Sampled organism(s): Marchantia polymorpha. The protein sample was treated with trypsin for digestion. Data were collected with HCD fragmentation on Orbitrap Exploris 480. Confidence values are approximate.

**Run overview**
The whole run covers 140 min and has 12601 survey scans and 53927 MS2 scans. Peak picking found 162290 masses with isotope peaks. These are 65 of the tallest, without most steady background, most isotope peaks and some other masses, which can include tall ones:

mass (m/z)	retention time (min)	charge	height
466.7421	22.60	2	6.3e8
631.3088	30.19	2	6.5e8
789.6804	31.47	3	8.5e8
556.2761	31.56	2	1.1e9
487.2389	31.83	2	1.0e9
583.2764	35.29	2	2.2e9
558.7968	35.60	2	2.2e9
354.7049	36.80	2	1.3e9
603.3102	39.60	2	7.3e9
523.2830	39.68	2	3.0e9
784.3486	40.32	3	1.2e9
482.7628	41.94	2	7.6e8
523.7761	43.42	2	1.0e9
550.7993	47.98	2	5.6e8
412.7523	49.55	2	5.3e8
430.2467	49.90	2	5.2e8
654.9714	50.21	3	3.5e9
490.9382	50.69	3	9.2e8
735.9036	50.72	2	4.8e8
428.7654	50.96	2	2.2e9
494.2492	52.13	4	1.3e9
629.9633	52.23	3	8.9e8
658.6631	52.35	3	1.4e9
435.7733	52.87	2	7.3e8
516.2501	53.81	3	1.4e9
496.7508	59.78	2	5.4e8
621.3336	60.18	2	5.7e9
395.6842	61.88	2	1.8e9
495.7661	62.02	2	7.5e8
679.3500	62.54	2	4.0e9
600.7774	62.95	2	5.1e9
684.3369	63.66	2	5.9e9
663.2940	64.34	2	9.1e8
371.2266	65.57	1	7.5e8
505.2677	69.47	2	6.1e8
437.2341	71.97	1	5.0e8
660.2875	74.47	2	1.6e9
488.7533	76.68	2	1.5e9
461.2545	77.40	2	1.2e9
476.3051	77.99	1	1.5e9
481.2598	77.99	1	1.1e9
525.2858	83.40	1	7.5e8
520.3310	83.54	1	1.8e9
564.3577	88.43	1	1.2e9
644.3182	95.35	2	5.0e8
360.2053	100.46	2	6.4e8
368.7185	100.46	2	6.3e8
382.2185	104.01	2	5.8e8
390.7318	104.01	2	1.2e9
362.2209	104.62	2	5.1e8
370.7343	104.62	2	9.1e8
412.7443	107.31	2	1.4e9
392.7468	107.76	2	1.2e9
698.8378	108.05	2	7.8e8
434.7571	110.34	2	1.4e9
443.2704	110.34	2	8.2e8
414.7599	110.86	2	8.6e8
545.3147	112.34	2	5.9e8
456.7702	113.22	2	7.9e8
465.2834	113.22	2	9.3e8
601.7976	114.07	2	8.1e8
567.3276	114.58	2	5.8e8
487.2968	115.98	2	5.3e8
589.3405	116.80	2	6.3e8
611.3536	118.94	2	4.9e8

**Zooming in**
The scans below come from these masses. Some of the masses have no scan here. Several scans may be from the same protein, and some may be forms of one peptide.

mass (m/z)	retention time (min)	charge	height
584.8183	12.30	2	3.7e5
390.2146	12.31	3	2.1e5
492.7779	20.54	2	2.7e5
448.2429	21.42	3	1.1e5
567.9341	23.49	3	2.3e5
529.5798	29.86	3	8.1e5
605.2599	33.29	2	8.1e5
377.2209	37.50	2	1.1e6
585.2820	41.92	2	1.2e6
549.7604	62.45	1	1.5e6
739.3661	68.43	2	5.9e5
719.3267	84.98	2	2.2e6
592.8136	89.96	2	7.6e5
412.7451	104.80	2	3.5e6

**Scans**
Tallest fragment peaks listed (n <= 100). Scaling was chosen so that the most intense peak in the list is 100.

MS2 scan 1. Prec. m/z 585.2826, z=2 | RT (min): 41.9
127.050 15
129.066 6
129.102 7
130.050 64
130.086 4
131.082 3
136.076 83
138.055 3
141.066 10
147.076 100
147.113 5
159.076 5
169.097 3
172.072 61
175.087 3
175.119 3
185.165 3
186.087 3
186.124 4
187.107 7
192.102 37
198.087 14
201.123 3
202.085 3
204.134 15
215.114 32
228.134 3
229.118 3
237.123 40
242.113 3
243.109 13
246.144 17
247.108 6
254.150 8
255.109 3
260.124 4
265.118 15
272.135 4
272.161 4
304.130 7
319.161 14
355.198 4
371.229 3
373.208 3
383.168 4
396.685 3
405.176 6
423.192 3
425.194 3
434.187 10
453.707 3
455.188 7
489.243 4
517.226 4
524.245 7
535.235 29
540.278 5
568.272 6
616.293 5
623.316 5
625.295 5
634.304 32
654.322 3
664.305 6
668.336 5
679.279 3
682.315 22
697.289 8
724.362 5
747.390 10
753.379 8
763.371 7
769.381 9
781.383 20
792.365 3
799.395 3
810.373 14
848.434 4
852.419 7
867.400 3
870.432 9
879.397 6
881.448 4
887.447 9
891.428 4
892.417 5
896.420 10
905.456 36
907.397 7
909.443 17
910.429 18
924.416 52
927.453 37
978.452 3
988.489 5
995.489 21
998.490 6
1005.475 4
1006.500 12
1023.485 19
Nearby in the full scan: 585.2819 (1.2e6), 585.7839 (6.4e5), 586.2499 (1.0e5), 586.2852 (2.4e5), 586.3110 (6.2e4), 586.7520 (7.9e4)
Peak annotations:
147.11  y(1)
204.13  y(2)
319.16  y(3)
434.19  y(4)
535.24  y(5)
634.30  y(6)
747.39  y(7)
848.43  y(8)
905.46  y(9)
1006.50  y(10)
265.12  b(2)
129.10  y(1)-H2O
130.09  y(1)-NH3
186.12  y(2)-H2O
187.11  y(2)-NH3
517.23  y(5)-H2O
616.29  y(6)-H2O
887.45  y(9)-H2O
988.49  y(10)-H2O
247.11  b(2)-H2O
304.13  b(3)-H2O
405.18  b(4)-H2O
237.12  a(2)
242.11  int TGT-H2O
254.15  int GTI-H2O
260.12  int TGT
272.16  int GTI
371.23  int GTIV
373.21  int TGTI
136.08  Y immonium
Suggested sequence: YTGTIVTDDGK 90%
Protein: eRF1/Pelota-like N-terminal domain-containing protein (Mp_3g07100, A0AAF6AY83)

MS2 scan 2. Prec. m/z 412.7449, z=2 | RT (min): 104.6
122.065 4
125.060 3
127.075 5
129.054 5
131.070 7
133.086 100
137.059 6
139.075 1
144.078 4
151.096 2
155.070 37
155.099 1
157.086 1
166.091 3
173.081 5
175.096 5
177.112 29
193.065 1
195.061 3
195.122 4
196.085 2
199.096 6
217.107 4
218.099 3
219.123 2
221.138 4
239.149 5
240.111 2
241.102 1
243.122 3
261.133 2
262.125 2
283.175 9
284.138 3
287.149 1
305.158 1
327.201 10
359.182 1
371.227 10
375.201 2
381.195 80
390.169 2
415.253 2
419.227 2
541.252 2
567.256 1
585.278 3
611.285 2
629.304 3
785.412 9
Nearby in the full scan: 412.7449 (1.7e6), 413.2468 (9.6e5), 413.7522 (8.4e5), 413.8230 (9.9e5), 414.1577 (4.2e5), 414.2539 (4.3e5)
Peak annotations: no assignments
Suggested sequence: no reliable match

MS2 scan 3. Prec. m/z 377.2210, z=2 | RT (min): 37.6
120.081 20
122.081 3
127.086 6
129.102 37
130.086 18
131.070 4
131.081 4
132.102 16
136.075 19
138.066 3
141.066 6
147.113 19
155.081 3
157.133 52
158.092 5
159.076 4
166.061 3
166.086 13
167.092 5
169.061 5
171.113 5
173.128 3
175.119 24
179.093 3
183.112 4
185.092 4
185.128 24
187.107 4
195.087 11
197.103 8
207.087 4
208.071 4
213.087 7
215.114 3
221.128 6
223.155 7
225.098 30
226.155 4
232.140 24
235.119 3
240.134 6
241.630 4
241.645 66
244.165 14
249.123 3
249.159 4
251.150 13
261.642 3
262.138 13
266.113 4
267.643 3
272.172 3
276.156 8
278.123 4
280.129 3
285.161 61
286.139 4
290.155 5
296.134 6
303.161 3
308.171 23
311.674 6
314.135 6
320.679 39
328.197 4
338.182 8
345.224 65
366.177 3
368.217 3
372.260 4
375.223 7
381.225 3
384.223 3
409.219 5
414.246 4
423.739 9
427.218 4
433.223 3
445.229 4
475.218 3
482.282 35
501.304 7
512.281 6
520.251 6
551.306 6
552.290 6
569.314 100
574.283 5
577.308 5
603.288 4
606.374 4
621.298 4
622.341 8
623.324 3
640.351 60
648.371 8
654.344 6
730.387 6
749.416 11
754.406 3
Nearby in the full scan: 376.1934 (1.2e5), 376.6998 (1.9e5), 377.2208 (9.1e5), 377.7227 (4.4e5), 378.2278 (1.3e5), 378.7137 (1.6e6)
Peak annotations: no assignments
Suggested sequence: no peptide assigned

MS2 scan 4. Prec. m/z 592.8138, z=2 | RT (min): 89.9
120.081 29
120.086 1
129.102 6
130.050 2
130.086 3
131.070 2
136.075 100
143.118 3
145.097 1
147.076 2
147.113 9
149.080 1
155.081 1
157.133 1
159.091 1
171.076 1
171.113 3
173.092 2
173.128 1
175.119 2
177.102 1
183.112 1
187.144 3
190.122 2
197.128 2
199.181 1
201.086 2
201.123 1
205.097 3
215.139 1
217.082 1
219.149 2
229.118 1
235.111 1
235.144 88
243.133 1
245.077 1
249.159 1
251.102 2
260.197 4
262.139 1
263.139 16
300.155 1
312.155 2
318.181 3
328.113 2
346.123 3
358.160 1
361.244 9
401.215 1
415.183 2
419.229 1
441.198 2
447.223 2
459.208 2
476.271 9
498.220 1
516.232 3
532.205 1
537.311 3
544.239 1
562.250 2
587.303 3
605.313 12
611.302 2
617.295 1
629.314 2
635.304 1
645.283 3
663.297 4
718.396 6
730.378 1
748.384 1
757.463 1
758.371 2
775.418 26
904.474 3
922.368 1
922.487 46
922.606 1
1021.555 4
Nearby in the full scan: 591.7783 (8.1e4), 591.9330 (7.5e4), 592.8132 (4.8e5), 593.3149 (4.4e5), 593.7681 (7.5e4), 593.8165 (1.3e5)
Peak annotations:
147.11  y(1)
260.20  y(2)
361.24  y(3)
476.27  y(4)
605.31  y(5)
718.40  y(6)
775.42  y(7)
922.49  y(8)
1021.56  y(9)
263.14  b(2)
129.10  y(1)-H2O
130.09  y(1)-NH3
587.30  y(5)-H2O
904.47  y(8)-H2O
235.14  a(2)
143.12  int GI-CO
171.11  int GI
177.10  int FG-CO
187.14  int TL-CO
197.13  int TL-H2O
205.10  int FG
215.14  int TL
217.08  int DT
243.13  int IE
245.08  int ED
300.16  int GIE
318.18  int FGI
328.11  int EDT-H2O
346.12  int EDT
358.16  int IED
415.18  int GIED
447.22  int FGIE
459.21  int IEDT
120.08  F immonium
136.08  Y immonium
Suggested sequence: YVFGIEDTLK 99%
Protein: eRF1/Pelota-like N-terminal domain-containing protein (Mp_3g07100, A0AAF6AY83)

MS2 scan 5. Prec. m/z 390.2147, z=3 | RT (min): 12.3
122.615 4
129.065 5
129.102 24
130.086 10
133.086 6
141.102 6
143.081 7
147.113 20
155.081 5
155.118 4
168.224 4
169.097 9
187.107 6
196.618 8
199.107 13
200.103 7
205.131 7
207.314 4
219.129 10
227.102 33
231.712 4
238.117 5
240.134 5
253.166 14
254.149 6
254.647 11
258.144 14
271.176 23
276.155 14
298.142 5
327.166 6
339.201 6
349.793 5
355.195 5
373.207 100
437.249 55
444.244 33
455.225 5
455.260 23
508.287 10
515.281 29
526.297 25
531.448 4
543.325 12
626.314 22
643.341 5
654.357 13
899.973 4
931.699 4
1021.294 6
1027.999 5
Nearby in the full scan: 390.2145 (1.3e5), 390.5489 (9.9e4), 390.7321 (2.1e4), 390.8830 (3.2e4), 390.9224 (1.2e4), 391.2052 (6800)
Peak annotations:
147.11  y(1)
276.16  y(2)
373.21  y(3)
187.11  y(3)²⁺
444.24  y(4)
515.28  y(5)
258.14  y(5)²⁺
643.34  y(6)
271.18  b(3)
455.26  b(5)
526.30  b(6)
654.36  b(7)
129.10  y(1)-H2O
130.09  y(1)-NH3
355.20  y(3)-H2O
626.31  y(6)-NH3
253.17  b(3)-H2O
254.15  b(3)-NH3
437.25  b(5)-H2O
219.13  b(5)-H2O²⁺
508.29  b(6)-H2O
254.65  b(6)-H2O²⁺
141.10  int AP-CO
143.08  int AA
169.10  int AP
199.11  int PE-CO
200.10  int AQ
227.10  int PE
240.13  int AAP
298.14  int APE
327.17  int AAPS
455.23  int PSAQA
Suggested sequence: KAAPSAQAAPEK 99%
Protein: tRNA-binding domain-containing protein (AXG93_2079s1140, A0A176VUW3)

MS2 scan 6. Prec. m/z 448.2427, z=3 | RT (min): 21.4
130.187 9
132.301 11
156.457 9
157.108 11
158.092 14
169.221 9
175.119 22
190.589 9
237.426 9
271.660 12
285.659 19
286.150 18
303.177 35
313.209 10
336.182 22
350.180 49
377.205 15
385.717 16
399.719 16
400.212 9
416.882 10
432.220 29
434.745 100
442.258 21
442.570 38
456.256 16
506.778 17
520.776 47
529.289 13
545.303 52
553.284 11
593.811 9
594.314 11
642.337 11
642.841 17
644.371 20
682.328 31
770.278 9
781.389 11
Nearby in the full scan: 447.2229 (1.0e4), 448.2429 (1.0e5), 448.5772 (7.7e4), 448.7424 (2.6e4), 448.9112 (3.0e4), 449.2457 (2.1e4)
Peak annotations:
175.12  y(1)
303.18  y(2)
432.22  y(3)
545.30  y(4)
644.37  y(5)
593.81  y(9)²⁺
313.21  b(2)
157.11  b(2)²⁺
285.66  b(4)²⁺
350.18  b(5)²⁺
456.26  b(7)²⁺
520.78  b(8)²⁺
158.09  y(1)-NH3
286.15  y(2)-NH3
553.28  b(4)-NH3
682.33  b(5)-NH3
781.39  b(6)-NH3
442.57  precursor-NH3³⁺
594.31  y(9)²⁺+i
Suggested sequence: RRQEEVLEQR 99%
Protein: DEAD-box ATP-dependent RNA helicase 21 (AXG93_3040s1300, A0A176W1J4)

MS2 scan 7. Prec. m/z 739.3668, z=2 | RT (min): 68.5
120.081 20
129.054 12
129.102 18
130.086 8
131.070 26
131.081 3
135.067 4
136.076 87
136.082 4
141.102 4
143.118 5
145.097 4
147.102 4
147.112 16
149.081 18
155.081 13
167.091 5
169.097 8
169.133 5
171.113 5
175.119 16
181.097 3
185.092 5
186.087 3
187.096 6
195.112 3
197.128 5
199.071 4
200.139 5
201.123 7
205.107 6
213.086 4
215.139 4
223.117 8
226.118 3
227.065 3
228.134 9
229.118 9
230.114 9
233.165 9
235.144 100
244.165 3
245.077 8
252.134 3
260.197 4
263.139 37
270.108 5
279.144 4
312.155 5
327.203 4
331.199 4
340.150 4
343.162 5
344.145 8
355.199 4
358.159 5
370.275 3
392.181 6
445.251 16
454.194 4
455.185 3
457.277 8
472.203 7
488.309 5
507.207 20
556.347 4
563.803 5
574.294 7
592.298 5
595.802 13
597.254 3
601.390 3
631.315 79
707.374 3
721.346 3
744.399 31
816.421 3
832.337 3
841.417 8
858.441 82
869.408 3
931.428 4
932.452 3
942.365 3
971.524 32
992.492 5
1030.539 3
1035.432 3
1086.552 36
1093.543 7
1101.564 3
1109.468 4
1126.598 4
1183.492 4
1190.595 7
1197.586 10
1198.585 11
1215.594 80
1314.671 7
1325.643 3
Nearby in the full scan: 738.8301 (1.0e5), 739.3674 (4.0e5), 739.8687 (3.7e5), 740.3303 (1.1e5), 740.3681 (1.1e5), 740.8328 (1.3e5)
Peak annotations:
175.12  y(1)
445.25  y(4)
574.29  y(5)
631.32  y(6)
744.40  y(7)
858.44  y(8)
971.52  y(9)
1086.55  y(10)
1215.59  y(11)
1314.67  y(12)
263.14  b(2)
392.18  b(3)
507.21  b(4)
841.42  y(8)-NH3
1197.59  y(11)-H2O
235.14  a(2)
143.12  int IG-CO
171.11  int IG
200.14  int IN-CO
201.12  int VE-CO
227.07  int ED-H2O
228.13  int IN
229.12  int VE
245.08  int ED
340.15  int EDI-H2O
343.16  int DIN
344.15  int VED
358.16  int EDI
472.20  int EDIN
136.08  Y immonium
1198.59  y(11)-H2O+i
Suggested sequence: YVEDINIGEGNVR 99%
Protein: tRNA-binding domain-containing protein (AXG93_2079s1140, A0A176VUW3)

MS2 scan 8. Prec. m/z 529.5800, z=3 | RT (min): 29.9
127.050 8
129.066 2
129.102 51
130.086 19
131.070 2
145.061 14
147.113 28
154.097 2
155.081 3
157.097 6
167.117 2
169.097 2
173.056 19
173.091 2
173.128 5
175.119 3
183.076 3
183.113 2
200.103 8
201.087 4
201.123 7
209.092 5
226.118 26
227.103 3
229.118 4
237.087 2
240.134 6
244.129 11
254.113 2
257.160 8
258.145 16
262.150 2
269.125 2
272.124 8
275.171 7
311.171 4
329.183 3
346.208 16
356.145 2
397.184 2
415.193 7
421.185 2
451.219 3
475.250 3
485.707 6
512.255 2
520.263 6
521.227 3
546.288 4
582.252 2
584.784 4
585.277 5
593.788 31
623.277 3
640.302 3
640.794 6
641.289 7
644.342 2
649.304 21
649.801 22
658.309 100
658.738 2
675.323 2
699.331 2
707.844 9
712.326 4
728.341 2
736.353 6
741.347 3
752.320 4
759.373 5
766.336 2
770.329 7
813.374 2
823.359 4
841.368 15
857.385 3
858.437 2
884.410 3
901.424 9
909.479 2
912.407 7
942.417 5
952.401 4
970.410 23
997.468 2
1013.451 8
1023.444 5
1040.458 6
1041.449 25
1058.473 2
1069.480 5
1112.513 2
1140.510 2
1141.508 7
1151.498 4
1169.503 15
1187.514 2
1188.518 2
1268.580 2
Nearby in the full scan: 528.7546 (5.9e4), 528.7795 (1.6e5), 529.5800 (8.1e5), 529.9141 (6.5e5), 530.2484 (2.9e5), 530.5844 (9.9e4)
Peak annotations:
147.11  y(1)
275.17  y(2)
346.21  y(3)
475.25  y(4)
546.29  y(5)
901.42  y(8)
451.22  y(8)²⁺
593.79  y(10)²⁺
658.31  y(11)²⁺
707.84  y(12)²⁺
736.35  y(13)²⁺
173.06  b(2)
272.12  b(3)
912.41  b(8)
1041.45  b(9)
521.23  b(9)²⁺
129.10  y(1)-H2O
130.09  y(1)-NH3
257.16  y(2)-H2O
258.15  y(2)-NH3
329.18  y(3)-NH3
520.26  y(9)-H2O²⁺
584.78  y(10)-H2O²⁺
585.28  y(10)-NH3²⁺
649.30  y(11)-H2O²⁺
649.80  y(11)-NH3²⁺
699.33  y(12)-NH3²⁺
254.11  b(3)-H2O
766.34  b(7)-NH3
1023.44  b(9)-H2O
145.06  a(2)
244.13  a(3)
884.41  a(8)
1013.45  a(9)
157.10  int GV
173.09  int EA-CO
183.08  int EA-H2O
200.10  int AQ
201.09  int EA
201.12  int VE-CO
209.09  int PE-H2O
227.10  int PE
229.12  int VE
356.15  int PEE
397.18  int EER-H2O
415.19  int EER
Suggested sequence: DGVEERPEEAEAQK 99%
Protein: DEAD-box ATP-dependent RNA helicase 21 (AXG93_3040s1300, A0A176W1J4)

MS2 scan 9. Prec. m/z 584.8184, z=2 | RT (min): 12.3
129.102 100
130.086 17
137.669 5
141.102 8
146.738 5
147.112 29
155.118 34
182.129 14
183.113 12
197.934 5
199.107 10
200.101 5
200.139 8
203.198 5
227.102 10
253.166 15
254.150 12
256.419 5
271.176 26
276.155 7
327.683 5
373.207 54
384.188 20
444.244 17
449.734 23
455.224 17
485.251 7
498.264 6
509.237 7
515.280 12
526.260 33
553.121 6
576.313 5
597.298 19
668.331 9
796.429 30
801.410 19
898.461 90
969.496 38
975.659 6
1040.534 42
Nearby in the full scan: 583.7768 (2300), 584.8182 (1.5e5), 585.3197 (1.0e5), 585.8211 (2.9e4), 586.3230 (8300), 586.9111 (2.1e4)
The same neutral mass as scan 5, in a different charge state and at about the same time. Shared peaks include that scan's b(3), y(1), y(2), y(3), y(4) and y(5).
Peak annotations:
147.11  y(1)
276.16  y(2)
373.21  y(3)
444.24  y(4)
515.28  y(5)
801.41  y(8)
898.46  y(9)
449.73  y(9)²⁺
969.50  y(10)
485.25  y(10)²⁺
1040.53  y(11)
200.14  b(2)
271.18  b(3)
327.68  b(7)²⁺
796.43  b(9)
129.10  y(1)-H2O
130.09  y(1)-NH3
182.13  b(2)-H2O
183.11  b(2)-NH3
253.17  b(3)-H2O
254.15  b(3)-NH3
199.11  int PE-CO
200.10  int AQ
227.10  int PE
384.19  int PSAQ
455.22  int PSAQA
526.26  int PSAQAA
Suggested sequence: KAAPSAQAAPEK 99%
Protein: tRNA-binding domain-containing protein (AXG93_2079s1140, A0A176VUW3)

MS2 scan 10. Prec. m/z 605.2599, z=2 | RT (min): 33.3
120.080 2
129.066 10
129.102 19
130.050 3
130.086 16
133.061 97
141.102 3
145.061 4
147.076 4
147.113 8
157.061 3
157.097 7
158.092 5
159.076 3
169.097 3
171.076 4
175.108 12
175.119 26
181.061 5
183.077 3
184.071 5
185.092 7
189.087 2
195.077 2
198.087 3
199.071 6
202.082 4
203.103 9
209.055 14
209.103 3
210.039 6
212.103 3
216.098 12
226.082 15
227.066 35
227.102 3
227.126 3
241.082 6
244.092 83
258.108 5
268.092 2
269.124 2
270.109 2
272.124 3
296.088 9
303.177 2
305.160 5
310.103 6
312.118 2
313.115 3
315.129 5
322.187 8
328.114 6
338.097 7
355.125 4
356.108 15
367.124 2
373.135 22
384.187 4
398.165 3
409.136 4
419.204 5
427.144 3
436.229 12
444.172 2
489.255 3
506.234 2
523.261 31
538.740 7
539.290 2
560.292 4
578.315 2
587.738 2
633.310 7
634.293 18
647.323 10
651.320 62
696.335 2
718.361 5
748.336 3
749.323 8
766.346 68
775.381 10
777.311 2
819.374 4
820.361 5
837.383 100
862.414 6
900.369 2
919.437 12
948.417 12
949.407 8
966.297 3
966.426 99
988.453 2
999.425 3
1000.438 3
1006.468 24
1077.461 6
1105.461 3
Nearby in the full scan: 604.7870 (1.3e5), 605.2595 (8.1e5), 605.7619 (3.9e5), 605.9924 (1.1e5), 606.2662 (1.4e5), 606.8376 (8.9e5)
Peak annotations:
175.12  y(1)
322.19  y(2)
436.23  y(3)
523.26  y(4)
651.32  y(5)
766.35  y(6)
837.38  y(7)
966.43  y(8)
244.09  b(2)
373.14  b(3)
444.17  b(4)
158.09  y(1)-NH3
305.16  y(2)-NH3
506.23  y(4)-NH3
633.31  y(5)-H2O
634.29  y(5)-NH3
748.34  y(6)-H2O
749.32  y(6)-NH3
819.37  y(7)-H2O
820.36  y(7)-NH3
948.42  y(8)-H2O
949.41  y(8)-NH3
1077.46  y(9)-NH3
538.74  y(9)-H2O²⁺
226.08  b(2)-H2O
227.07  b(2)-NH3
355.13  b(3)-H2O
356.11  b(3)-NH3
427.14  b(4)-NH3
216.10  a(2)
184.07  int SN-H2O
202.08  int SN
258.11  int QE
315.13  int ADQ
120.08  F immonium
Suggested sequence: DQEADQSNFR 99%
Protein: eRF1/Pelota-like N-terminal domain-containing protein (Mp_3g07100, A0AAF6AY83)

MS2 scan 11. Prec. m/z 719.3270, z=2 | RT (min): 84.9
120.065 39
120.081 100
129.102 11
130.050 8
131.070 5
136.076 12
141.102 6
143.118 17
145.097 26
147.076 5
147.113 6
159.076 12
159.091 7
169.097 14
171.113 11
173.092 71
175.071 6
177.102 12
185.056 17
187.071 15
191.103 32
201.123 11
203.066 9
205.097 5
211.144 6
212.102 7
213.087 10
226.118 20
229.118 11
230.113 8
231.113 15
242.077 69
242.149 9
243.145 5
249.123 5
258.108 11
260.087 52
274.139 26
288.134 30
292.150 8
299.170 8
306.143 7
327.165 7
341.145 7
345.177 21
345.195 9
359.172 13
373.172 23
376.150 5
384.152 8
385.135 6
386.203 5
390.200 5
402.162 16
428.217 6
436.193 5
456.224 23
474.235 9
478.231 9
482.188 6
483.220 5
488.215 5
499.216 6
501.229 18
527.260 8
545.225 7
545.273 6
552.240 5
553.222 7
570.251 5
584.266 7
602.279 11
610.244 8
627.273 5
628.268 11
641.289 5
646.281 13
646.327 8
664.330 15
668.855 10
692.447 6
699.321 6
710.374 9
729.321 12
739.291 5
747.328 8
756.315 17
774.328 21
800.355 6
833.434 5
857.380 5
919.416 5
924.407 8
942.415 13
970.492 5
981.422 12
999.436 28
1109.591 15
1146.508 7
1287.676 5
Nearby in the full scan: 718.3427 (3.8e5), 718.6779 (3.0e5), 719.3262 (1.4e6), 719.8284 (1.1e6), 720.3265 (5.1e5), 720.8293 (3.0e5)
Peak annotations:
120.07  y(1)
191.10  y(2)
292.15  y(3)
664.33  y(7)
203.07  b(2)
260.09  b(3)
373.17  b(4)
501.23  b(5)
602.28  b(6)
774.33  b(8)
942.42  b(10)
999.44  b(11)
1146.51  b(12)
173.09  y(2)-H2O
274.14  y(3)-H2O
478.23  y(5)-H2O
919.42  y(10)-H2O
185.06  b(2)-H2O
242.08  b(3)-H2O
483.22  b(5)-H2O
584.27  b(6)-H2O
641.29  b(7)-H2O
756.32  b(8)-H2O
924.41  b(10)-H2O
981.42  b(11)-H2O
175.07  a(2)
345.18  a(4)
141.10  int PA-CO
143.12  int GL-CO
159.08  int TG
169.10  int PA
171.11  int GL
177.10  int GF-CO
205.10  int GF
212.10  int QT-H2O
213.09  int DP
226.12  int PAG
230.11  int QT
231.11  int FT-H2O
242.15  int LQ
249.12  int FT
288.13  int GFT-H2O
299.17  int GLQ
306.14  int GFT
341.15  int GDPA
386.20  int SGLQ
402.16  int QTGD
474.24  int PAGFT
545.27  int PAGFTA
120.08  F immonium
Suggested sequence: DSGLQTGDPAGFTAT 99%
Protein: PSI-K (AXG93_3415s1170, A0A176WEK5)

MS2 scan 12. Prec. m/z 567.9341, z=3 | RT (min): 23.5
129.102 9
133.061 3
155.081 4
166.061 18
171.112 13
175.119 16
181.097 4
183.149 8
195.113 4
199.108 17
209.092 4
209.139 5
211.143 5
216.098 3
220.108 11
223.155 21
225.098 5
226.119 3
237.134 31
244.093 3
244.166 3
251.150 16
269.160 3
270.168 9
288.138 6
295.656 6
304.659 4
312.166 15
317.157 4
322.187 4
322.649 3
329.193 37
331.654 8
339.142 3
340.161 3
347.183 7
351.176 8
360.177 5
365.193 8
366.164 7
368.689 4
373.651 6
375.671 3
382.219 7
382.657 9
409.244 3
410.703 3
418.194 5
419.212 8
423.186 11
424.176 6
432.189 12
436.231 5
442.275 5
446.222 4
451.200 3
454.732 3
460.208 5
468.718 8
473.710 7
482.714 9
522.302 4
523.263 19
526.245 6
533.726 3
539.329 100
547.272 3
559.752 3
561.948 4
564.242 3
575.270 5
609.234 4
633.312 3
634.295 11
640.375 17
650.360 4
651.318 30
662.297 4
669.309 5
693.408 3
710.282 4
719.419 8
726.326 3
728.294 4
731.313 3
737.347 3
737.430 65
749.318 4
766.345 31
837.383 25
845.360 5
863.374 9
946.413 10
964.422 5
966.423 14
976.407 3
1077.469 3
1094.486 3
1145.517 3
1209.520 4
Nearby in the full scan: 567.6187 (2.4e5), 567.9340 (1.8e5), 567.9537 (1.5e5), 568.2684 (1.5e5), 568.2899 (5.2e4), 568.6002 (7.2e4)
Relative to scan 10, this peptide measures about 492.28 Da heavier. The peaks in common include scan 10's y(1), y(2), y(3), y(4), y(5), y(6), y(7) and y(8).
Peak annotations:
175.12  y(1)
322.19  y(2)
436.23  y(3)
523.26  y(4)
651.32  y(5)
766.35  y(6)
837.38  y(7)
966.42  y(8)
1094.49  y(9)
1209.52  y(10)
669.31  y(11)²⁺
726.33  y(12)²⁺
251.15  b(2)
365.19  b(3)
304.66  b(5)²⁺
368.69  b(6)²⁺
526.25  b(9)²⁺
633.31  y(5)-H2O
634.30  y(5)-NH3
317.16  y(5)-H2O²⁺
749.32  y(6)-NH3
1077.47  y(9)-NH3
347.18  b(3)-H2O
295.66  b(5)-H2O²⁺
360.18  b(6)-NH3²⁺
223.16  a(2)
Suggested sequence: HLNKDQEADQSNFR 99%
Protein: eRF1/Pelota-like N-terminal domain-containing protein (Mp_3g07100, A0AAF6AY83)
Probable second peptide in the scan: VHNSHSSNTPTPIPGR, charge 3, m/z 567.62; its peaks: b(2) 237.13, y(3) 329.19, b(3) 351.18, y(4) 442.28, y(5) 539.33, b(5) 575.27, y(6) 640.38, b(6) 662.30, y(7) 737.43, b(8) 863.37, b(9) 964.42

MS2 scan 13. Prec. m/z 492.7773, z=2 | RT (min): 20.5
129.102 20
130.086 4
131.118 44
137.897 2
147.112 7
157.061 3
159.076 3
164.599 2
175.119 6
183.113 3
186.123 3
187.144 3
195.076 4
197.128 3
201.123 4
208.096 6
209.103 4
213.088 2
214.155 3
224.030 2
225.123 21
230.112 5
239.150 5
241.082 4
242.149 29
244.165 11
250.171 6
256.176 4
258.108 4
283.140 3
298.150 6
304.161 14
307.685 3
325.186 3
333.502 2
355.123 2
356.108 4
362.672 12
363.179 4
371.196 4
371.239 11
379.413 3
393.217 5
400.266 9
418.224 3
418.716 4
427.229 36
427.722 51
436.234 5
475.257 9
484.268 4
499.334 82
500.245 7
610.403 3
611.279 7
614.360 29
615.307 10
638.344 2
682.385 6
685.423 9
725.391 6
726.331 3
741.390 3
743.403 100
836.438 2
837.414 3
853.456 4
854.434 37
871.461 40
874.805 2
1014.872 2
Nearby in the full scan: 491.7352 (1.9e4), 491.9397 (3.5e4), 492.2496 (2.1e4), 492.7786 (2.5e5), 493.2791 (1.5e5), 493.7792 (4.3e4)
Peak annotations:
147.11  y(1)
244.17  y(2)
400.27  y(3)
499.33  y(4)
250.17  y(4)²⁺
614.36  y(5)
307.69  y(5)²⁺
743.40  y(6)
871.46  y(7)
436.23  y(7)²⁺
242.15  b(2)
371.20  b(3)
741.39  b(6)
129.10  y(1)-H2O
130.09  y(1)-NH3
725.39  y(6)-H2O
853.46  y(7)-H2O
854.43  y(7)-NH3
427.23  y(7)-H2O²⁺
427.72  y(7)-NH3²⁺
225.12  b(2)-NH3
214.16  a(2)
484.27  precursor-NH3²⁺
230.11  int QE-CO
256.18  int VR
258.11  int QE
500.25  int EDVR
Suggested sequence: IQEDVRPK 99%
Protein: RAP domain-containing protein (AXG93_2415s1150, A0A176VXB7)

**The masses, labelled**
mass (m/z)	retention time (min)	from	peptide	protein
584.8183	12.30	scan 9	KAAPSAQAAPEK	tRNA-binding domain-containing protein (A0A176VUW3)
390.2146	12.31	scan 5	KAAPSAQAAPEK	tRNA-binding domain-containing protein (A0A176VUW3)
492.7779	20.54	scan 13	IQEDVRPK	RAP domain-containing protein (A0A176VXB7)
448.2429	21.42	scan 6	RRQEEVLEQR	DEAD-box ATP-dependent RNA helicase 21 (A0A176W1J4)
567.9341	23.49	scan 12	HLNKDQEADQSNFR	eRF1/Pelota-like N-terminal domain-containing protein (A0AAF6AY83)
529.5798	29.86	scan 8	DGVEERPEEAEAQK	DEAD-box ATP-dependent RNA helicase 21 (A0A176W1J4)
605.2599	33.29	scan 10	DQEADQSNFR	eRF1/Pelota-like N-terminal domain-containing protein (A0AAF6AY83)
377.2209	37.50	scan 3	unlabelled	-
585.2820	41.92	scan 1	YTGTIVTDDGK	eRF1/Pelota-like N-terminal domain-containing protein (A0AAF6AY83)
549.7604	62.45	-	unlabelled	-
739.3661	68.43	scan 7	YVEDINIGEGNVR	tRNA-binding domain-containing protein (A0A176VUW3)
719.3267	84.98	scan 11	DSGLQTGDPAGFTAT	PSI-K (A0A176WEK5)
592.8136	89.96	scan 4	YVFGIEDTLK	eRF1/Pelota-like N-terminal domain-containing protein (A0AAF6AY83)
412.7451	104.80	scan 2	unlabelled	-

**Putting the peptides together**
- Scans 1, 4, 10 and 12: 4 peptides of eRF1/Pelota-like N-terminal domain-containing protein (Mp_3g07100, A0AAF6AY83). These scans cover residues 95-105, 302-311 and 346-359 of its 437 residues.
- Scans 5, 7 and 9: 2 peptides of tRNA-binding domain-containing protein (AXG93_2079s1140, A0A176VUW3). These scans cover residues 175-186 and 290-302 of its 947 residues.
- Scans 6 and 8: 2 peptides of DEAD-box ATP-dependent RNA helicase 21 (AXG93_3040s1300, A0A176W1J4). These scans cover residues 399-408 and 566-579 of its 1053 residues.